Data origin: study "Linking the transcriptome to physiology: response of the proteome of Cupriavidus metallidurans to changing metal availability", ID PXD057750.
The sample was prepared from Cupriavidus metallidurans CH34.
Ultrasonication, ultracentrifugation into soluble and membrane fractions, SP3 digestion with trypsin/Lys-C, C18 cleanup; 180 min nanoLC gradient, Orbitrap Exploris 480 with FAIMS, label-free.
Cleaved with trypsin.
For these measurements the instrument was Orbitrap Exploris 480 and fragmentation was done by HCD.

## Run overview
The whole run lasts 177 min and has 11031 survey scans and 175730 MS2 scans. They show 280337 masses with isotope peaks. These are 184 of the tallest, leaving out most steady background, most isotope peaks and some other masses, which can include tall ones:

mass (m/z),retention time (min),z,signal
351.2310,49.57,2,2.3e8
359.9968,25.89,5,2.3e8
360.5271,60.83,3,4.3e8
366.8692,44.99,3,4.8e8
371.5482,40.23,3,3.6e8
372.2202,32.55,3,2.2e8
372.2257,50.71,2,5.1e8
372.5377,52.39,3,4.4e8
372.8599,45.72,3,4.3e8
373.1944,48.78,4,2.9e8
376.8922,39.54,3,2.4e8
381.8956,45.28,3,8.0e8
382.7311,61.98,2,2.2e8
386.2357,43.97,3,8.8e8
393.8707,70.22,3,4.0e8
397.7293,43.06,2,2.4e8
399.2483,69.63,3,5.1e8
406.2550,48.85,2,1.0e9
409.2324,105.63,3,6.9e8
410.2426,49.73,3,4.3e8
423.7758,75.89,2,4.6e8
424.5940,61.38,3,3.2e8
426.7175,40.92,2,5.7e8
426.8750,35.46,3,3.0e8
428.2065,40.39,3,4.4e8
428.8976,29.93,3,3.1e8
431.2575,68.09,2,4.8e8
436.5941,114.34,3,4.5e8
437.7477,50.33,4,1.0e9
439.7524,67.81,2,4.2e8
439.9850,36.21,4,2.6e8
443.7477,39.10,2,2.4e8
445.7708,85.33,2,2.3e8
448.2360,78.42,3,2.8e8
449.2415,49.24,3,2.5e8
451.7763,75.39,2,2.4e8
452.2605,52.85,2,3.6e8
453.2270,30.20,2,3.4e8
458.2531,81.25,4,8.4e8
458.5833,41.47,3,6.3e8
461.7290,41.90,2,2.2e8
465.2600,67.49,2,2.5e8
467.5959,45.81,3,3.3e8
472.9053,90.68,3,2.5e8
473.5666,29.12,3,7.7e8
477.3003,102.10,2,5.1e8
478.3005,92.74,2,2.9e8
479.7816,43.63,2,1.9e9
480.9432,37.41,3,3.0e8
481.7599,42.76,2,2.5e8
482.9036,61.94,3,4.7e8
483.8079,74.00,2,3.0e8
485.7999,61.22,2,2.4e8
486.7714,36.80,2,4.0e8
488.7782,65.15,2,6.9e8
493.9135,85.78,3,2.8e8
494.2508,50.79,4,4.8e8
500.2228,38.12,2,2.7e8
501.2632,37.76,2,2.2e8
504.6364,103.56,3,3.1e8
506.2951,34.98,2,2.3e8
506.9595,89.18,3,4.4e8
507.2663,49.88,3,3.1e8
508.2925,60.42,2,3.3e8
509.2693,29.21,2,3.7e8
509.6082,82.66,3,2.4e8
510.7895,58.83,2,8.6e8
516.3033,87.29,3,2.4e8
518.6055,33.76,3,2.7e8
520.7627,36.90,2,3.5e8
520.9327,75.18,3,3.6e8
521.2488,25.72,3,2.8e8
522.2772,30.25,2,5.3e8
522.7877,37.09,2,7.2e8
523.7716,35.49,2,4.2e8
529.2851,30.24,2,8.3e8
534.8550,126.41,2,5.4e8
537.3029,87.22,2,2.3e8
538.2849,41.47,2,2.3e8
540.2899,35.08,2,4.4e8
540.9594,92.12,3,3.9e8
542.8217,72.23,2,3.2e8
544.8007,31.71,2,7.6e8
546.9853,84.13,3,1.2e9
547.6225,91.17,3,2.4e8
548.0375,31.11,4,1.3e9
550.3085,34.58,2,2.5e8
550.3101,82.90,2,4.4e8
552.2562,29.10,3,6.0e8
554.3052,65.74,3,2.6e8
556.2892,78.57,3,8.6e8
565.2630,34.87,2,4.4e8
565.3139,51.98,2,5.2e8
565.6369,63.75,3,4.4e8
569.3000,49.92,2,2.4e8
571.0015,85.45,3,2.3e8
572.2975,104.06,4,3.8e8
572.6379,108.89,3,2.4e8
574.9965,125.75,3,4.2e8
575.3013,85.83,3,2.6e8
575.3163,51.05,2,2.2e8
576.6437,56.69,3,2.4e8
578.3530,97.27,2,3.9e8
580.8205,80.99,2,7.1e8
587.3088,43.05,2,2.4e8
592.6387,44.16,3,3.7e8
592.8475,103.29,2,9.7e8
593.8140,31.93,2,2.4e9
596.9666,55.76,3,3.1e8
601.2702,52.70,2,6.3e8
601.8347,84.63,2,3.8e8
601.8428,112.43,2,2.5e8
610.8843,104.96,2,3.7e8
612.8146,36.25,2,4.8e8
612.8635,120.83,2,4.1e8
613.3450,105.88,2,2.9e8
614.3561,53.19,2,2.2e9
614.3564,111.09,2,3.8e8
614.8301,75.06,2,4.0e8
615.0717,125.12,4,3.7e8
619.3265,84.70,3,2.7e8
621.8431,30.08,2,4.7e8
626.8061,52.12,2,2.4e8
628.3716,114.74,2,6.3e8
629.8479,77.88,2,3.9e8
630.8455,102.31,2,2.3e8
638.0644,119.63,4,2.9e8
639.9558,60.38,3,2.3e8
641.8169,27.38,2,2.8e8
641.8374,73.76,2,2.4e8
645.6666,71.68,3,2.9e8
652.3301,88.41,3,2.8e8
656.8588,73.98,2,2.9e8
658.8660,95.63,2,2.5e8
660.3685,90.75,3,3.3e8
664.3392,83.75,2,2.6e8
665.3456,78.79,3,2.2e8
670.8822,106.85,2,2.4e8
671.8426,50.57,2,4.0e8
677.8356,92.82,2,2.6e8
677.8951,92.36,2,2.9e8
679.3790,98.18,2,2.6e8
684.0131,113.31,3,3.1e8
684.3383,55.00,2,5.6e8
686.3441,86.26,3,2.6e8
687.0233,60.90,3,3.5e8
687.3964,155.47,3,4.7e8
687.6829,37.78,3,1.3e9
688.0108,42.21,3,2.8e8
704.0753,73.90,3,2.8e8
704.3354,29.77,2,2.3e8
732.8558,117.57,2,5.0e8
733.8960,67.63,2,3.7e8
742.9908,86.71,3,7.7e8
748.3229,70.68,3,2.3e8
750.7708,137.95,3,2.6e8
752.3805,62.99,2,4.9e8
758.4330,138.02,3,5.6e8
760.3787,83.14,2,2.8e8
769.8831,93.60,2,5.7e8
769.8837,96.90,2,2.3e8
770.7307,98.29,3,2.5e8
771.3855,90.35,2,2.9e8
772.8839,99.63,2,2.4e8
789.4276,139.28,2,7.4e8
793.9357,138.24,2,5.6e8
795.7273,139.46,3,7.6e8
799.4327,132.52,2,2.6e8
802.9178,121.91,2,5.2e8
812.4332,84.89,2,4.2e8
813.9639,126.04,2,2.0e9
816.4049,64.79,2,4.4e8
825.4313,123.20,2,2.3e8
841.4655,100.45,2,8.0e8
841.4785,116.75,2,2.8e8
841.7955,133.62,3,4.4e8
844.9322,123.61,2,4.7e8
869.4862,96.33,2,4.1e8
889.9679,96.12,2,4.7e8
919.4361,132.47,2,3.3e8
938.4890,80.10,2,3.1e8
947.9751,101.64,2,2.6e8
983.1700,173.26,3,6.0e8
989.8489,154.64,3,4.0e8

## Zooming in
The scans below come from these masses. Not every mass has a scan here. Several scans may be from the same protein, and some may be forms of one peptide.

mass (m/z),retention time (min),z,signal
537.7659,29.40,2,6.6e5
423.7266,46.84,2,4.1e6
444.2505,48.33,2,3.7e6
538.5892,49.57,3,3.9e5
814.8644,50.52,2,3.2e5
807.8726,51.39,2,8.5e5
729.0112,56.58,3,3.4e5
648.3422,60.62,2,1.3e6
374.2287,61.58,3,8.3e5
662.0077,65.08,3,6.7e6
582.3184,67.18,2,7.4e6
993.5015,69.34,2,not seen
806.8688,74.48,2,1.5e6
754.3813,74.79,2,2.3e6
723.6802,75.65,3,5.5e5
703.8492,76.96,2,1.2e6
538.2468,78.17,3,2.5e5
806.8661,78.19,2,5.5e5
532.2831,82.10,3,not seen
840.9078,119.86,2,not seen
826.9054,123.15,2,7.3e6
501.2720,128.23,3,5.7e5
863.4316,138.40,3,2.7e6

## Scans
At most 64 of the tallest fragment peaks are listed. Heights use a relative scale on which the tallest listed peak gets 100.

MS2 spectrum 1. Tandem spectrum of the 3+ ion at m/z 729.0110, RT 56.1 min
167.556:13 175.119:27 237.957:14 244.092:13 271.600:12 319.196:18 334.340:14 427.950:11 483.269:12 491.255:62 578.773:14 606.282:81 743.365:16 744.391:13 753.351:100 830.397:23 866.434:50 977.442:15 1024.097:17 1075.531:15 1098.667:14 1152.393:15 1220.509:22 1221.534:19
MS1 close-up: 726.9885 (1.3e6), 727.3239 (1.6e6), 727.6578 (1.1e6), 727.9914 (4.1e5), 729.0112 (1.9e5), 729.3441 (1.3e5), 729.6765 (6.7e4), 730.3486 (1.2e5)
Labelled peaks: 175.12 [y1 +R], 491.26 [y5], 606.28 [y6 +N(+0.98)], 753.35 [y7 +F], 866.43 [y8 +I], 743.37 [b7], 830.40 [b8 +S], 1220.51 [b11 +M(+15.99)QD], 244.09 [int. QD]
Possible sequences:
1) ASELRGESM(+15.99)QDVIFN(+0.98)GSTAR: 0.90

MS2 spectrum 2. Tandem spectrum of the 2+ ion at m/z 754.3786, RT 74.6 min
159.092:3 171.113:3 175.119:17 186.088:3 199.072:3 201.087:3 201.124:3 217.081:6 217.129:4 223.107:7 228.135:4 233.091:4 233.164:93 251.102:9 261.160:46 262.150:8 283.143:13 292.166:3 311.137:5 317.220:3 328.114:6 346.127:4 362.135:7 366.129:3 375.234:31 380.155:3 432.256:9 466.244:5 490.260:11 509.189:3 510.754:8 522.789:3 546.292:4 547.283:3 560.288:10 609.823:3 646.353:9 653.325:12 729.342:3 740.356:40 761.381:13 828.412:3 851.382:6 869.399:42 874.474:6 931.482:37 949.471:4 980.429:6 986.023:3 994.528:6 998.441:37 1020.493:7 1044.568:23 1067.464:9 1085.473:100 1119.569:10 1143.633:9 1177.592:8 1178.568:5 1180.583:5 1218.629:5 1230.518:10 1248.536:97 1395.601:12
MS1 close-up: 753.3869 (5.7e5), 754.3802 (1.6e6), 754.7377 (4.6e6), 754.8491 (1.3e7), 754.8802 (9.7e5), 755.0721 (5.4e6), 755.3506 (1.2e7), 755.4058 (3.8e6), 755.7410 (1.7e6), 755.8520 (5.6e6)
Labelled peaks: 317.22 [y3 +AVK], 994.53 [y9], 1180.58 [y10 +W], 729.34 [b7], 311.14 [b4-17], 159.09 [W immonium]
Possible sequences:
1) AAGQWSQYAEVAVK: 0.90
Probably mixed in: LFYSEESYDLSR/2 at m/z 754.85, with 175.12 [y1], 261.16 [b2], 262.15 [y2], 375.23 [y3], 490.26 [y4], 653.33 [y5], 740.36 [y6], 869.40 [y7], 998.44 [y8], 1085.47 [y9], 1248.54 [y10], 1395.60 [y11]

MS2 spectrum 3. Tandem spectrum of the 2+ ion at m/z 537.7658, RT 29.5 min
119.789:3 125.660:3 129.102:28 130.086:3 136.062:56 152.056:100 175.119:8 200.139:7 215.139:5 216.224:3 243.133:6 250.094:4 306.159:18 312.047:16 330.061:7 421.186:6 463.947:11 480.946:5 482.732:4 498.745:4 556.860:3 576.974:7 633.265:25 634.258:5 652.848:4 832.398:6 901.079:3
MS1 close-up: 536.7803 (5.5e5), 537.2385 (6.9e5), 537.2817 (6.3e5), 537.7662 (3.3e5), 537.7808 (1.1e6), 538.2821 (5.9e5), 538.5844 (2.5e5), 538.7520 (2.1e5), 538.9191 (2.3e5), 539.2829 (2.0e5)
Labelled peaks: 175.12 [y1 +R], 306.16 [y2 +M], 421.19 [y3 +D], 633.27 [y5 +PD], 832.40 [y7 +AK], 243.13 [b2 +IE], 215.14 [a2]
Possible sequences:
1) IEAKPDDMR: 0.99

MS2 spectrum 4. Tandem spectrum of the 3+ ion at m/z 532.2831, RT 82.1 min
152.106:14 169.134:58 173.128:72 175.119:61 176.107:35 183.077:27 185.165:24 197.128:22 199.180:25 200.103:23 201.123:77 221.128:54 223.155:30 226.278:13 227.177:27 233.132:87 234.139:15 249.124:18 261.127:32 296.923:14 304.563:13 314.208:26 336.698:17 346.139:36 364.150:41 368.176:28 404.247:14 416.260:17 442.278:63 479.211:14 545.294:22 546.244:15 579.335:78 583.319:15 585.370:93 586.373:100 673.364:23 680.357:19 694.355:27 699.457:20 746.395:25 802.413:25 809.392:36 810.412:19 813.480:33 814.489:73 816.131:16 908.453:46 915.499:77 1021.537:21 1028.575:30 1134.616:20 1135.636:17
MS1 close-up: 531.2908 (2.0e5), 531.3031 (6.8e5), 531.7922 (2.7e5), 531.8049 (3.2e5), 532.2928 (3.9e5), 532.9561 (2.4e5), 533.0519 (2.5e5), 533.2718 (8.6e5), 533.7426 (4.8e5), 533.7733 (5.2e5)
Labelled peaks: 175.12 [y1 +R], 416.26 [y3 +IQ], 673.36 [y5 +QE], 802.41 [y6 +E], 915.50 [y7 +I], 1028.58 [y8 +I], 583.32 [y9(2+) +H], 200.10 [b2 +AQ], 680.36 [b6], 183.08 [b2-17]
Possible sequences:
1) AQVMHIIEQEIQR: 0.99
Probably mixed in: M(+15.99)ITVLIVDDHPAVR/3 at m/z 532.29, with 261.13 [b2], 442.28 [y4], 579.34 [y5], 809.39 [y7], 908.45 [y8], 1021.54 [y9]

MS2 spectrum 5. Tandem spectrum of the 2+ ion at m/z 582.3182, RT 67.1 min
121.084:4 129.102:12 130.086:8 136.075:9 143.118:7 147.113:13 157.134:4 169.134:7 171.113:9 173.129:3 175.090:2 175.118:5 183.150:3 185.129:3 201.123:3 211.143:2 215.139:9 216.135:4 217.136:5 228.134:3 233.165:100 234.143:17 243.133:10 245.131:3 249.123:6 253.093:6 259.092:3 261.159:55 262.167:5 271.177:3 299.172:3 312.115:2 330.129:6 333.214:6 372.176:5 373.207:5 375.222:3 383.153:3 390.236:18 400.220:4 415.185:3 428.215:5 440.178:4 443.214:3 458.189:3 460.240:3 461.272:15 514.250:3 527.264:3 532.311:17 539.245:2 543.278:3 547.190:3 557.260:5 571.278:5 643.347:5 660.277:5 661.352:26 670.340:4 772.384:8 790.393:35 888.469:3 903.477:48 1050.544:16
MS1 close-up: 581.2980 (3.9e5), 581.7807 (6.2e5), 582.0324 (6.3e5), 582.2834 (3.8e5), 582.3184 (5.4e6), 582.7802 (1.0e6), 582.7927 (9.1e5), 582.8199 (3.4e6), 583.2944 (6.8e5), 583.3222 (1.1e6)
Labelled peaks: 147.11 [y1 +K], 234.14 [y2 +S], 333.21 [y3 +V], 390.24 [y4 +G], 461.27 [y5 +A], 532.31 [y6 +A], 661.35 [y7 +E], 790.39 [y8 +E], 903.48 [y9 +L], 1050.54 [y10 +F], 261.16 [b2 +IF], 129.10 [y1-18], 130.09 [y1-17], 216.14 [y2-18], 373.21 [y4-17], 643.35 [y7-18], 772.38 [y8-18], 233.17 [a2], 215.14 [int. LE-28], 228.13 [int. AGV], 243.13 [int. LE], 259.09 [int. EE], 299.17 [int. AAGV], 330.13 [int. EEA], 372.18 [int. LEE], 443.21 [int. LEEA]
Possible sequences:
1) IFLEEAAGVSK: 0.99

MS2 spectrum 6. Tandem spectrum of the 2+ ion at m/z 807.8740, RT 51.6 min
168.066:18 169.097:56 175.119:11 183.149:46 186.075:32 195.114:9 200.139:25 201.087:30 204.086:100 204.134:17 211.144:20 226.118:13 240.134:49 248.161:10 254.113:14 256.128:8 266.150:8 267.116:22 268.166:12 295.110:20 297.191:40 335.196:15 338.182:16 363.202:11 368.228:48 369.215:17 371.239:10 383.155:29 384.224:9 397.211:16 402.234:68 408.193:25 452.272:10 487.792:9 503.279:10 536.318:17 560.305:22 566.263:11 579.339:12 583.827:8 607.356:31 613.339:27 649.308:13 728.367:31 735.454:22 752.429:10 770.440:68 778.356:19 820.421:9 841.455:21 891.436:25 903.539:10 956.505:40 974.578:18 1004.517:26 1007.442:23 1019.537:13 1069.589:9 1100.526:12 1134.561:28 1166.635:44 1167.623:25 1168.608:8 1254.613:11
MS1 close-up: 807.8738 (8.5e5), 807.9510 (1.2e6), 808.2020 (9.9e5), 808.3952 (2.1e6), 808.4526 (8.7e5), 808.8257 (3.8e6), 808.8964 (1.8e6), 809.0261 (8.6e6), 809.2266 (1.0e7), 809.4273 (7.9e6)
Labelled peaks: 175.12 [y1 +R], 371.24 [y3 +PV], 613.34 [y5 +NQ], 728.37 [y6 +N(+0.98)], 841.46 [y7 +I], 1004.52 [y8 +Y], 1254.61 [y10 +SY]
Possible sequences:
1) DGTSSYYIN(+0.98)NQPVR: 0.85

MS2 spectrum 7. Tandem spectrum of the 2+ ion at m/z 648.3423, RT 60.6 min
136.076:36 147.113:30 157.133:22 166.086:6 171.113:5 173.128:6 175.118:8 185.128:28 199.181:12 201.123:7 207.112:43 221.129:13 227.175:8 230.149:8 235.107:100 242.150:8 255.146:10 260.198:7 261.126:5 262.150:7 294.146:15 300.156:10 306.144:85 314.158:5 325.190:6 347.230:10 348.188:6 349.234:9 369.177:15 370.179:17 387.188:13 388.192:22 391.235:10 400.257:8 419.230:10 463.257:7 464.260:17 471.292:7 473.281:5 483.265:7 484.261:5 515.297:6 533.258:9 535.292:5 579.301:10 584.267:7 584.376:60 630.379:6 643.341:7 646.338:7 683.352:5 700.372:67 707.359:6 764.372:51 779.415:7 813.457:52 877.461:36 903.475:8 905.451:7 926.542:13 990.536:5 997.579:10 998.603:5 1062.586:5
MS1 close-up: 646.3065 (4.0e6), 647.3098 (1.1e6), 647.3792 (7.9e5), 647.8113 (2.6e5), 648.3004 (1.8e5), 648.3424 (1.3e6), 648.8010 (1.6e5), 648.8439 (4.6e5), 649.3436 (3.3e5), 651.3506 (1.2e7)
Labelled peaks: 175.12 [y1 +R], 262.15 [y2 +S], 579.30 [y5 +GM(+15.99)I], 707.36 [y6 +Q], 764.37 [y7 +G], 877.46 [y8 +I], 990.54 [y9 +I], 235.11 [b2 +AY], 306.14 [b3 +A], 419.23 [b4 +I], 515.30 [y5-64], 813.46 [y8-64], 926.54 [y9-64], 997.58 [y10-64], 700.37 [b7-17], 207.11 [a2], 391.24 [a4], 157.13 [int. AI-28], 171.11 [int. IG], 173.13 [int. IS-28], 185.13 [int. AI], 199.18 [int. II-28], 201.12 [int. IS], 227.18 [int. II], 261.13 [int. M(+15.99)I], 348.19 [int. YAI], 136.08 [Y immonium]
Possible sequences:
1) AYAIIGQGM(+15.99)ISR: 0.99

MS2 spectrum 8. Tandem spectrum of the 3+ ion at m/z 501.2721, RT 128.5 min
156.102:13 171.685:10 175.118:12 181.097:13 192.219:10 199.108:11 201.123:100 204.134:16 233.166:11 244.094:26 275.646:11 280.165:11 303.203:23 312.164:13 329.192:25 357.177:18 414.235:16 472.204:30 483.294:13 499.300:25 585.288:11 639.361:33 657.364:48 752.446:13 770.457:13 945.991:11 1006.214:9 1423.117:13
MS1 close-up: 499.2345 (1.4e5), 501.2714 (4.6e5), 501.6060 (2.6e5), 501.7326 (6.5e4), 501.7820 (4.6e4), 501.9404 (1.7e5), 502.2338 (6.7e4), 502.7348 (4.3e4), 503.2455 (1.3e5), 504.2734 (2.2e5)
Labelled peaks: 175.12 [y1 +R], 329.19 [y3 +GP], 499.30 [y5 +GL], 657.36 [y7 +GT], 770.46 [y8 +L], 357.18 [b3 +DIQ], 472.20 [b4 +D], 585.29 [b5 +I], 312.16 [y3-17], 639.36 [y7-18], 752.45 [y8-18], 201.12 [a2], 244.09 [int. QD]
Possible sequences:
1) DIQDIFLGTGLGPR: 0.99

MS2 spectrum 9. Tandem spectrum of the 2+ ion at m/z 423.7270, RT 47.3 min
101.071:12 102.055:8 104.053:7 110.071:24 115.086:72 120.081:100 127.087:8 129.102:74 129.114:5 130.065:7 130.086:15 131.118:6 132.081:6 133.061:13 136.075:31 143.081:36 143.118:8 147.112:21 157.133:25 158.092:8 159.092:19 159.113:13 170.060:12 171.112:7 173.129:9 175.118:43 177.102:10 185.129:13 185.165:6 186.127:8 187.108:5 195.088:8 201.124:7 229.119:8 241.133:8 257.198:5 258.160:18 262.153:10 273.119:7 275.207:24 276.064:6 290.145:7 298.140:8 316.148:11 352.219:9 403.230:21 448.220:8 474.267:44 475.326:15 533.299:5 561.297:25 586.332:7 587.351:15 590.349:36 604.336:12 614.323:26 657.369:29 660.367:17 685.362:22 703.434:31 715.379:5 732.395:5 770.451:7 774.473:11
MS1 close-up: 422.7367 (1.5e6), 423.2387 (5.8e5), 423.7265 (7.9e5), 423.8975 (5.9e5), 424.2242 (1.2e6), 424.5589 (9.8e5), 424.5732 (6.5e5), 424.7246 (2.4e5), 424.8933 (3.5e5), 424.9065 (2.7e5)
Labelled peaks: 175.12 [y1 +R], 262.15 [y2 +S], 448.22 [y4 +GE], 561.30 [y5 +L], 660.37 [y6 +V], 158.09 [y1-17], 258.16 [a2], 102.06 [E immonium], 129.11 [R immonium], 159.09 [W immonium]
Possible sequences:
1) WVLGESR: 0.90

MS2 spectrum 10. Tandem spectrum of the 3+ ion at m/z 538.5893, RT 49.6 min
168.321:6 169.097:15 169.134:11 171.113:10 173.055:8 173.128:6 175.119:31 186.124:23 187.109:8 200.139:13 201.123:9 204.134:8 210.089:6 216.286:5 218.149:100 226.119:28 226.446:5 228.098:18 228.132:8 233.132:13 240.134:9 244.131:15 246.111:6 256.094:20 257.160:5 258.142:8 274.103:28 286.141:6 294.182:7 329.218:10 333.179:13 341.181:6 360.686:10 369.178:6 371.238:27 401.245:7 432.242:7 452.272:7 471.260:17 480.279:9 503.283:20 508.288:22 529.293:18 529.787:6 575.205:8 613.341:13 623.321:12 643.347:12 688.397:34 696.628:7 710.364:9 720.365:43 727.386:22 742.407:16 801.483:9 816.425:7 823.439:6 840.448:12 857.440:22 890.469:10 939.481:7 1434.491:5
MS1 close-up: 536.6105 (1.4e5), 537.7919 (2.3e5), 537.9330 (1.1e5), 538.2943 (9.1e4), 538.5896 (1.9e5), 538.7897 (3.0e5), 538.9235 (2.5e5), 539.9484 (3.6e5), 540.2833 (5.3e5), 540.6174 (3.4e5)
Compared with scan 6, the neutral mass is about 0.99 Da lighter. Shared peaks include scan 6's y1, y3 and y5. Moved by the same mass: that scan's y6 to 727.39.
Labelled peaks: 175.12 [y1 +R], 371.24 [y3 +PV], 186.12 [y3(2+)], 613.34 [y5 +NQ], 727.39 [y6 +N], 173.06 [b2 +DG], 274.10 [b3 +T], 257.16 [y2-17], 710.36 [y6-17], 823.44 [y7-17], 256.09 [b3-18], 246.11 [a3]
Possible sequences:
1) DGTSSYYINNQPVR: 0.90

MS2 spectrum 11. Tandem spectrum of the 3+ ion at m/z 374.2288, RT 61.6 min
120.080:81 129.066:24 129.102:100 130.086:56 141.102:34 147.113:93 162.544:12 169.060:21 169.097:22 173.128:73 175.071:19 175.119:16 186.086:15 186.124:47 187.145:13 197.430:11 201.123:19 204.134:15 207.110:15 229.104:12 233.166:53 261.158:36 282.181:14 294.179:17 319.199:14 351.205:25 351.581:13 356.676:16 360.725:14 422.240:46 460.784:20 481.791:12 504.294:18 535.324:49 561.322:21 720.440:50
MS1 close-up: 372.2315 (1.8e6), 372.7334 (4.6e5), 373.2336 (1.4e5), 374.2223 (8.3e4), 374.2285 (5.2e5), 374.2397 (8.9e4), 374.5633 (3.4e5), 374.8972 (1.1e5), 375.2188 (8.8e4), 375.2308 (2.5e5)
Labelled peaks: 147.11 [y1 +K], 294.18 [y2 +F], 351.21 [y3 +G], 422.24 [y4 +A], 535.32 [y5 +L], 720.44 [y6 +K(+57.02)], 360.73 [y6(2+)], 460.78 [y8(2+) +SI], 504.29 [y9(2+) +S], 201.12 [b2 +LS], 129.10 [y1-18], 130.09 [y1-17], 173.13 [a2], 129.07 [int. AG], 175.07 [int. SS], 120.08 [F immonium]
Possible sequences:
1) LSSIK(+57.02)LAGFK: 0.90

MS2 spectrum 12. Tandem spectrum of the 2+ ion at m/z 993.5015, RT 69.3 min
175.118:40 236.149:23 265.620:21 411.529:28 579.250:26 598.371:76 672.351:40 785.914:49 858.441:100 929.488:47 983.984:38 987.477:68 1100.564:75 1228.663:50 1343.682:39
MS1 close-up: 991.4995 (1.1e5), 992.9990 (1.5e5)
Labelled peaks: 175.12 [y1 +R], 858.44 [y8], 987.48 [y9 +E], 1100.56 [y10 +L], 1228.66 [y11 +K], 1343.68 [y12 +D], 672.35 [y12(2+)], 785.91 [y14(2+) +NL], 983.98 [parent-18(2+)]
Possible sequences:
1) ELGN(+0.98)NLDKLEGQAEVAQR at M+1: 0.85
2) ELGNN(+0.98)LDKLEGQAEVAQR at M+1: 0.05

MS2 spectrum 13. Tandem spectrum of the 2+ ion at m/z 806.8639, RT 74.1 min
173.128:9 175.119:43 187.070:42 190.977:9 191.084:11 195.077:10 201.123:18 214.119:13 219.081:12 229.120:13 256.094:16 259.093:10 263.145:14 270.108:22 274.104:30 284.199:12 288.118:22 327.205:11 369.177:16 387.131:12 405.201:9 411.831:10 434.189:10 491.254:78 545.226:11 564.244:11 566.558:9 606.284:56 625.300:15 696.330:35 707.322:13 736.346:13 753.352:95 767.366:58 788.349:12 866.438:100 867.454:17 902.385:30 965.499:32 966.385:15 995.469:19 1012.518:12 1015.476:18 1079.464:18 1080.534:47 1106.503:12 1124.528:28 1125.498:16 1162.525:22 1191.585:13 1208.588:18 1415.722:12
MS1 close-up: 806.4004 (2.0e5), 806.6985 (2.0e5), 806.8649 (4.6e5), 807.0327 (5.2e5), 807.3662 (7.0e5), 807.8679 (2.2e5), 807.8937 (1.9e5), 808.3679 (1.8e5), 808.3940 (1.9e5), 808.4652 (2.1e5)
Against scan 1, this peptide measures about 572.30 Da lighter. The peaks in common include that scan's y1, y5, y6, y7 and y8.
Labelled peaks: 175.12 [y1 +R], 491.25 [y5], 606.28 [y6 +N(+0.98)], 753.35 [y7 +F], 866.44 [y8 +I], 965.50 [y9 +V], 1080.53 [y10 +D], 1208.59 [y11 +Q], 187.07 [b2 +GE], 274.10 [b3 +S], 256.09 [b3-18], 387.13 [b4-18], 191.08 [int. SM-28], 219.08 [int. SM]
Possible sequences:
1) GESMQDVIFN(+0.98)GSTAR: 0.99

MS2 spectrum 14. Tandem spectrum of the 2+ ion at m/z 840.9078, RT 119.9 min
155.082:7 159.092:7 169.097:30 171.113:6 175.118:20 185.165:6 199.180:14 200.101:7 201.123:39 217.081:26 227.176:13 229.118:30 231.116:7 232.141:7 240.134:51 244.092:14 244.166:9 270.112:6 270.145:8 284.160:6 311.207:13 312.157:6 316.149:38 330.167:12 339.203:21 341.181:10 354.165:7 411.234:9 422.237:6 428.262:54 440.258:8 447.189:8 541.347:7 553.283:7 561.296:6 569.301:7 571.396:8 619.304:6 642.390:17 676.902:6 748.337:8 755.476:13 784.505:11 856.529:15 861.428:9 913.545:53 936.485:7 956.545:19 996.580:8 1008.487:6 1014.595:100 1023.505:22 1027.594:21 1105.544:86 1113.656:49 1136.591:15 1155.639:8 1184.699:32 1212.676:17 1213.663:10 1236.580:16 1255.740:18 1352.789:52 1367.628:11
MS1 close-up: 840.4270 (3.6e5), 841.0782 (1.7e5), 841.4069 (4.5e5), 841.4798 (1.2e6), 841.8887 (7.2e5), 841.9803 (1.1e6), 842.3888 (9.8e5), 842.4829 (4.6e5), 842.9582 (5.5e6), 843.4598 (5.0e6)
Labelled peaks: 175.12 [y1 +R], 561.30 [y5], 411.23 [y7(2+) +FL], 936.49 [y8 +D], 1023.51 [y9 +S], 1136.59 [y10 +L], 155.08 [b2-18], 270.11 [b3-18]
Possible sequences:
1) ATDQELSDFLASVER: 0.90
Probably mixed in: DLTPAAVTGTLTIPVGR/2 at m/z 841.48, with 229.12 [b2], 232.14 [y2], 330.17 [b3], 428.26 [y4], 541.35 [y5], 642.39 [y6], 755.48 [y7], 913.55 [y9], 1014.60 [y10], 1113.66 [y11], 1184.70 [y12], 1255.74 [y13], 1352.79 [y14]

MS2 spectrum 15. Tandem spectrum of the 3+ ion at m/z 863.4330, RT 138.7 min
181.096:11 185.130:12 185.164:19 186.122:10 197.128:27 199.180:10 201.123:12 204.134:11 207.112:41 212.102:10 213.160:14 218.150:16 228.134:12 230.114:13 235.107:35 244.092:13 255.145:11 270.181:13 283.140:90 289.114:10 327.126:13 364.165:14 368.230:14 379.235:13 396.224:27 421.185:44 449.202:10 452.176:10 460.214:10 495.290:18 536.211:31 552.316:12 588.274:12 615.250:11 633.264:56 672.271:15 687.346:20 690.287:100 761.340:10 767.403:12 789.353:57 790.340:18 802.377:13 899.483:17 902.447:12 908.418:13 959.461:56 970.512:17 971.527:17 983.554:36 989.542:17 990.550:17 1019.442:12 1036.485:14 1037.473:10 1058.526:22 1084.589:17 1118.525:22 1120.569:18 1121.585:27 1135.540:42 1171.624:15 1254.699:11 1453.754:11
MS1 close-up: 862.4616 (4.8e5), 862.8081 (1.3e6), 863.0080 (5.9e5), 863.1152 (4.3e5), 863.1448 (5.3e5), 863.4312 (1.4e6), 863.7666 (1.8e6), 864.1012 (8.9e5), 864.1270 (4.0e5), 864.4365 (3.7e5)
Labelled peaks: 204.13 [y2 +GK], 364.17 [y3 +C(+57.02)], 421.19 [y4 +G], 536.21 [y5 +N(+0.98)], 633.26 [y6 +P], 690.29 [y7 +G], 789.35 [y8 +V], 902.45 [y9 +I], 959.46 [y10 +G], 1058.53 [y11 +V], 1171.62 [y12 +L], 1453.75 [y15 +PGQ], 235.11 [b2 +SF], 449.20 [b4 +VD], 761.34 [b7 +PTN], 908.42 [b8 +F], 1036.49 [b9 +Q], 1135.54 [b10 +V], 186.12 [y2-18], 1019.44 [b9-17], 1118.53 [b10-17], 207.11 [a2], 185.16 [int. LV-28], 197.13 [int. VP], 213.16 [int. LV], 228.13 [int. QV], 270.18 [int. LVG], 283.14 [int. PGQ], 396.22 [int. PGQL], 495.29 [int. PGQLV], 552.32 [int. PGQLVG], 588.27 [int. PTNFQ], 687.35 [int. PTNFQV]
Possible sequences:
1) SFVDPTNFQVPGQLVGIVGPN(+0.98)GC(+57.02)GK: 0.99

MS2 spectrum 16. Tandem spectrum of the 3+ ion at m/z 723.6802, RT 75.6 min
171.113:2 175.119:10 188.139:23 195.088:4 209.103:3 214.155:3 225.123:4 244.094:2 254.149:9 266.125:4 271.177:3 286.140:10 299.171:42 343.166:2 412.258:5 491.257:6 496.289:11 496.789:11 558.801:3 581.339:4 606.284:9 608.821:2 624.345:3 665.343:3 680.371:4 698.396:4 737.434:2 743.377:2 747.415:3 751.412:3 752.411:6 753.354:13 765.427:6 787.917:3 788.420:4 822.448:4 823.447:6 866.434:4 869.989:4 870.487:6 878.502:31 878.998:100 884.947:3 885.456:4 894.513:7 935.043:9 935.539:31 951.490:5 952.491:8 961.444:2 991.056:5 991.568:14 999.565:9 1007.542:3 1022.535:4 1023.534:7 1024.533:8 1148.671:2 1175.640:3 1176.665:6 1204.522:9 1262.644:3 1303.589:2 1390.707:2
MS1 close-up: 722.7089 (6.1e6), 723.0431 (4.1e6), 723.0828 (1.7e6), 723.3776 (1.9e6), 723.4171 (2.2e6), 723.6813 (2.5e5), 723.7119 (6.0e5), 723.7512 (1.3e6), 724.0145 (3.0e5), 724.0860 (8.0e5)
Against scan 1, the neutral mass is about 15.99 Da lighter. Shared peaks include scan 1's b7, y1, y5, y6, y7 and y8. Moved by the same mass: that scan's b11 to 1204.52.
Labelled peaks: 175.12 [y1 +R], 491.26 [y5], 606.28 [y6 +N(+0.98)], 753.35 [y7 +F], 866.43 [y8 +I], 743.38 [b7], 961.44 [b9 +SM], 1204.52 [b11 +QD], 1303.59 [b12 +V]
Possible sequences:
1) ASELRGESMQDVIFN(+0.98)GSTAR: 0.90

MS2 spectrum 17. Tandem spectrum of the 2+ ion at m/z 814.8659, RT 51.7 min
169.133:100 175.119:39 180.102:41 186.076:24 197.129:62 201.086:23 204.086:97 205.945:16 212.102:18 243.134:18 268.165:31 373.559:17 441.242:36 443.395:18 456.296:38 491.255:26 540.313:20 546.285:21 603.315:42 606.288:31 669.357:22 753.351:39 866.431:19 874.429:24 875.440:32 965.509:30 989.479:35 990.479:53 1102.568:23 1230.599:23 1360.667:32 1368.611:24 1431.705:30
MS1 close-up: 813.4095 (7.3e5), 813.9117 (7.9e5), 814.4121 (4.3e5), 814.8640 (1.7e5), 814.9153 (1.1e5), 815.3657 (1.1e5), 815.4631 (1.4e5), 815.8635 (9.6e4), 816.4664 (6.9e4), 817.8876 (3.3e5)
Compared with scan 13, this peptide measures about 16.00 Da heavier. Recurring here: scan 13's y1, y5, y6, y7, y8 and y9.
Labelled peaks: 175.12 [y1 +R], 491.26 [y5], 606.29 [y6 +N(+0.98)], 753.35 [y7 +F], 866.43 [y8 +I], 965.51 [y9 +V]
Possible sequences:
1) GESM(+15.99)QDVIFN(+0.98)GSTAR: 0.90

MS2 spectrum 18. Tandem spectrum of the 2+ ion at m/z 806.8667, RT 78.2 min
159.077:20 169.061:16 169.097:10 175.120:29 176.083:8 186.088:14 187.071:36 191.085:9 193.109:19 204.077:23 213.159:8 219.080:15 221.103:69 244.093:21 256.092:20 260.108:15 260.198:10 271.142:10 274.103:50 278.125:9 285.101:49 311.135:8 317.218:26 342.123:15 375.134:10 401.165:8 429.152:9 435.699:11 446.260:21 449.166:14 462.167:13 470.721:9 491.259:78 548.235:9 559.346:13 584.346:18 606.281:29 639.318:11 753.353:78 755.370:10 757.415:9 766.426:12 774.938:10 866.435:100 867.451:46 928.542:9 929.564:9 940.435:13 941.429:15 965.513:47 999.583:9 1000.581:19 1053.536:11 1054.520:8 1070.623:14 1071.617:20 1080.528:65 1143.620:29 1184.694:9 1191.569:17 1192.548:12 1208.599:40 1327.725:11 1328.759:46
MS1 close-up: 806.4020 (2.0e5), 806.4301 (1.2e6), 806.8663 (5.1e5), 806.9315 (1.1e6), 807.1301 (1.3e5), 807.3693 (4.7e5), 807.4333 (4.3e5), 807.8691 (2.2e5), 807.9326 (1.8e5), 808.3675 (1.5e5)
The same precursor as scan 13, but 4 min later. The peaks in common include scan 13's y1, y5, y6, y7, y8, y9, y10 and y11.
Labelled peaks: 175.12 [y1 +R], 491.26 [y5], 606.28 [y6 +N(+0.98)], 753.35 [y7 +F], 866.44 [y8 +I], 965.51 [y9 +V], 1080.53 [y10 +D], 1208.60 [y11 +Q], 187.07 [b2 +GE], 274.10 [b3 +S], 1191.57 [y11-17], 169.06 [b2-18], 256.09 [b3-18], 159.08 [a2], 191.09 [int. SM-28], 213.16 [int. VI], 219.08 [int. SM], 244.09 [int. QD], 260.11 [int. MQ], 375.13 [int. MQD], 462.17 [int. SMQD]
Possible sequences:
1) GESMQDVIFN(+0.98)GSTAR: 0.99

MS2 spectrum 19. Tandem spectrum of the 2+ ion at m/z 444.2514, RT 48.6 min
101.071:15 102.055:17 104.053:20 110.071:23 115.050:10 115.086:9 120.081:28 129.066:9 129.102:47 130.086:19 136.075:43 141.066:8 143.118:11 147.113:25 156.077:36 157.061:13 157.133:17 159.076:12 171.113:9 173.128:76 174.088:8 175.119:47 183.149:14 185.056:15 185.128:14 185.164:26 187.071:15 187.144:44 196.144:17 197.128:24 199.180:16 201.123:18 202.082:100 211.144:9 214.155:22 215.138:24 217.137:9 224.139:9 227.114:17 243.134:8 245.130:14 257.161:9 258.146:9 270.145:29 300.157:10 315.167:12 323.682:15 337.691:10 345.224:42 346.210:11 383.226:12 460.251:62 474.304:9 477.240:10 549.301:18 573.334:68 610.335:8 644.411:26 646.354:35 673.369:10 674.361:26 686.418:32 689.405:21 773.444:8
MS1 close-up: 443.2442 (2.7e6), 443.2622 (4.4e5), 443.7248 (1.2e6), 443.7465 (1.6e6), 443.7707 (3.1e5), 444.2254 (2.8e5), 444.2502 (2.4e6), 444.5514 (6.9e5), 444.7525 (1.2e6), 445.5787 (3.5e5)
Labelled peaks: 175.12 [y1 +R], 345.22 [y3 +AV], 460.25 [y4 +D], 573.33 [y5 +I], 686.42 [y6 +I], 202.08 [b2 +SN], 315.17 [b3 +I], 257.16 [y2-17], 185.06 [b2-17], 174.09 [a2], 300.16 [int. IDA]
Possible sequences:
1) SNIIDAVR: 0.98

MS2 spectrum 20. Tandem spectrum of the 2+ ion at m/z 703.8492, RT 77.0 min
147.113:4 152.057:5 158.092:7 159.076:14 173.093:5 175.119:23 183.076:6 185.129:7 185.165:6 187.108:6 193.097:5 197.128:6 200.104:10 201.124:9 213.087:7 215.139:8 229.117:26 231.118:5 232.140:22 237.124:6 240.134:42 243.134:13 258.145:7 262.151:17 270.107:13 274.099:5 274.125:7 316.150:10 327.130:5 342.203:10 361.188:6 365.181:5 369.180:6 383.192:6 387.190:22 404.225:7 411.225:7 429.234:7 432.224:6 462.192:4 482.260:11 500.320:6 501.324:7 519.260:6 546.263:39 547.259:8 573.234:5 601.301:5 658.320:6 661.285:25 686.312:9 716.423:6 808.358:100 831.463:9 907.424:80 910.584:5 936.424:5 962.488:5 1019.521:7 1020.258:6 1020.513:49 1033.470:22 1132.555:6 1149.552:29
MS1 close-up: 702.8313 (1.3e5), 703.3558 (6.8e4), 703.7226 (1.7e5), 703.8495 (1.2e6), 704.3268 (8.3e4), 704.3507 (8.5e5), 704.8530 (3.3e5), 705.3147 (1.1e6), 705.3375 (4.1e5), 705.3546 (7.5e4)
Labelled peaks: 175.12 [y1 +R], 232.14 [y2 +G], 361.19 [y3 +E], 432.22 [y4 +A], 546.26 [y5 +N], 661.29 [y6 +D], 808.36 [y7 +F], 907.42 [y8 +V], 1020.51 [y9 +L], 1149.55 [y10 +E], 159.08 [b2 +AS], 258.15 [b3 +V], 387.19 [b4 +E], 158.09 [y1-17], 240.13 [b3-18], 369.18 [b4-18], 482.26 [b5-18], 187.11 [int. SV], 201.12 [int. VE-28], 215.14 [int. EL-28], 229.12 [int. VE], 243.13 [int. EL], 316.15 [int. SVE], 342.20 [int. VEL], 429.23 [int. SVEL]
Possible sequences:
1) ASVELVFDNAEGR: 0.99

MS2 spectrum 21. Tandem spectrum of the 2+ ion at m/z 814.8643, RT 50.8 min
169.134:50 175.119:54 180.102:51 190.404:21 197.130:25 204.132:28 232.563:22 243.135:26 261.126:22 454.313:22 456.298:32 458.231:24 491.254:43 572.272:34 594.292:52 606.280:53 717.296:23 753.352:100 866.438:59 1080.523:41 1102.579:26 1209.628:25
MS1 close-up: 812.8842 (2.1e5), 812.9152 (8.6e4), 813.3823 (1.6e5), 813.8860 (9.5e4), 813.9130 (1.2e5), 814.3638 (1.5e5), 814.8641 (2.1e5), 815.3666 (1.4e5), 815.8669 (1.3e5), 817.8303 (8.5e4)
Same precursor as scan 17. Shared peaks include that scan's y1, y5, y6, y7 and y8.
Labelled peaks: 175.12 [y1 +R], 491.25 [y5], 606.28 [y6 +N(+0.98)], 753.35 [y7 +F], 866.44 [y8 +I], 1080.52 [y10 +DV]
Possible sequences:
1) GESM(+15.99)QDVIFN(+0.98)GSTAR: 0.90

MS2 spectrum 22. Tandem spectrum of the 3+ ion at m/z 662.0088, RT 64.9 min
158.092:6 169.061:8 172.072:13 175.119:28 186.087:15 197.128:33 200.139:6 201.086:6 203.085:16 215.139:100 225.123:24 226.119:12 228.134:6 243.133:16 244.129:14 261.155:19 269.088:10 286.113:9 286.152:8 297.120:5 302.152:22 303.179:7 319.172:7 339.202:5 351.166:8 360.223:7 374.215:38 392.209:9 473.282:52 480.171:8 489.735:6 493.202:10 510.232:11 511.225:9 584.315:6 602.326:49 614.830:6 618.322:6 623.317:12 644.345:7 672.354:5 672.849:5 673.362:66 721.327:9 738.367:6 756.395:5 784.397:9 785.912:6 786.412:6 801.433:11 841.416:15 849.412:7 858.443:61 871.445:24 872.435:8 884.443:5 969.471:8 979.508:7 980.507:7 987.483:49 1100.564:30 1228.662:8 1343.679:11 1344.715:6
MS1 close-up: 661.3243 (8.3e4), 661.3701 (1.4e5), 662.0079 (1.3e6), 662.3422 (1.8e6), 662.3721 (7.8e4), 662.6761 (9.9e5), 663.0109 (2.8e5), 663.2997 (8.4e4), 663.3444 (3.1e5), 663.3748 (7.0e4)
Labelled peaks: 175.12 [y1 +R], 303.18 [y2 +Q], 374.22 [y3 +A], 473.28 [y4 +V], 602.33 [y5 +E], 673.36 [y6 +A], 858.44 [y8 +GQ], 987.48 [y9 +E], 1100.56 [y10 +L], 1228.66 [y11 +K], 614.83 [y11(2+)], 1343.68 [y12 +D], 672.35 [y12(2+)], 785.91 [y14(2+) +NL], 871.45 [y16(2+) +GN], 243.13 [b2 +EL], 884.44 [b8], 841.42 [b16(2+)], 158.09 [y1-17], 286.15 [y2-17], 584.32 [y5-18], 784.40 [y7-17], 392.21 [y7-18(2+)], 969.47 [y9-18], 225.12 [b2-18], 510.23 [b5-18], 623.32 [b6-18], 979.51 [b9-18], 980.51 [b9-17], 215.14 [a2], 172.07 [int. GN], 186.09 [int. GQ], 200.14 [int. NL-28], 201.09 [int. AE], 228.13 [int. NL], 244.13 [int. DK], 286.11 [int. GNN], 786.41 [y14(2+) isotope]
Possible sequences:
1) ELGNNLDKLEGQAEVAQR: 0.99

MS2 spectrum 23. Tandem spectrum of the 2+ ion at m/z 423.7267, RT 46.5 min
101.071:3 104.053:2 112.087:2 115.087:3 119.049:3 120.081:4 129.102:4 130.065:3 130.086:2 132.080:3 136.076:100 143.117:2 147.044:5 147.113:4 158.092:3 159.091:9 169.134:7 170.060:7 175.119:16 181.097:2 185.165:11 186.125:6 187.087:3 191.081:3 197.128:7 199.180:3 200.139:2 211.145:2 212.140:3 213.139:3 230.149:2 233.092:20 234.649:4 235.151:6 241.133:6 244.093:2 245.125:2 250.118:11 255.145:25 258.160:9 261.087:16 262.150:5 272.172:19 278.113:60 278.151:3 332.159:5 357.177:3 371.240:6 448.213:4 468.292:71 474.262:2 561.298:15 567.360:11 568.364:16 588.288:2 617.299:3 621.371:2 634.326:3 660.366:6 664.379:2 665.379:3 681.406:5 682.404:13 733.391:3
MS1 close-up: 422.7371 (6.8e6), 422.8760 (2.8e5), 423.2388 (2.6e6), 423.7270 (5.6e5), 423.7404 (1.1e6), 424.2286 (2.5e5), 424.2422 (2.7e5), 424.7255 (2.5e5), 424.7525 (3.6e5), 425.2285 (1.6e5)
The same precursor as scan 9. Shared peaks include that scan's y1, y2, y4, y5 and y6.
Labelled peaks: 175.12 [y1 +R], 262.15 [y2 +S], 448.21 [y4 +GE], 561.30 [y5 +L], 660.37 [y6 +V], 158.09 [y1-17], 245.13 [y2-17], 258.16 [a2], 371.24 [a3], 112.09 [R-17 immonium], 159.09 [W immonium]
Possible sequences:
1) WVLGESR: 0.90

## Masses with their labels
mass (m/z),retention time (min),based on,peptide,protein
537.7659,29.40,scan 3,IEAKPDDMR,smc
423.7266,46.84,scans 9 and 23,WVLGESR,smc
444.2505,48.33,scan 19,SNIIDAVR,smc
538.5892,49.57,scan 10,DGTSSYYINNQPVR,smc
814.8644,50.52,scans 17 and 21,GESM(+15.99)QDVIFN(+0.98)GSTAR,smc
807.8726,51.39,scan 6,DGTSSYYIN(+0.98)NQPVR,smc
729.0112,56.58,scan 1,ASELRGESM(+15.99)QDVIFN(+0.98)GSTAR,smc
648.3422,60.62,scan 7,AYAIIGQGM(+15.99)ISR,smc
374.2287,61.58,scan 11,LSSIK(+57.02)LAGFK,smc
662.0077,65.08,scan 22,ELGNNLDKLEGQAEVAQR,smc
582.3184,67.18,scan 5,IFLEEAAGVSK,smc
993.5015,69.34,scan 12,ELGN(+0.98)NLDKLEGQAEVAQR at M+1,smc
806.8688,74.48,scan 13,GESMQDVIFN(+0.98)GSTAR,smc
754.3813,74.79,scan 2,AAGQWSQYAEVAVK,smc
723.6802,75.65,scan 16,ASELRGESMQDVIFN(+0.98)GSTAR,smc
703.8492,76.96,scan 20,ASVELVFDNAEGR,smc
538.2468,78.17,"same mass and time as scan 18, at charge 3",GESMQDVIFN(+0.98)GSTAR,smc
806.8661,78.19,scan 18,GESMQDVIFN(+0.98)GSTAR,smc
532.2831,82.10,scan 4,AQVMHIIEQEIQR,rpoR
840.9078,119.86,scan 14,ATDQELSDFLASVER,rpoR
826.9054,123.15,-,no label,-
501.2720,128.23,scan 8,DIQDIFLGTGLGPR,smc
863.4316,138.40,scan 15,SFVDPTNFQVPGQLVGIVGPN(+0.98)GC(+57.02)GK,smc

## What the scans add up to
- Scans 1, 2, 3, 5, 6, 7, 8, 9, 10, 11, 12, 13, 15, 16, 17, 18, 19, 20, 21, 22 and 23: 14 peptides of Chromosome partition protein Smc (smc, Q1LNG7). These scans cover residues 3-72, 78-104, 110-123, 126-151, 153-172 and 200-217 of its 1171 residues.
- Scans 4 and 14: 2 peptides of RNA polymerase sigma R factor (ECF) (rpoR, Q1LPY0). These scans cover residues 2-16 and 121-133 of its 188 residues.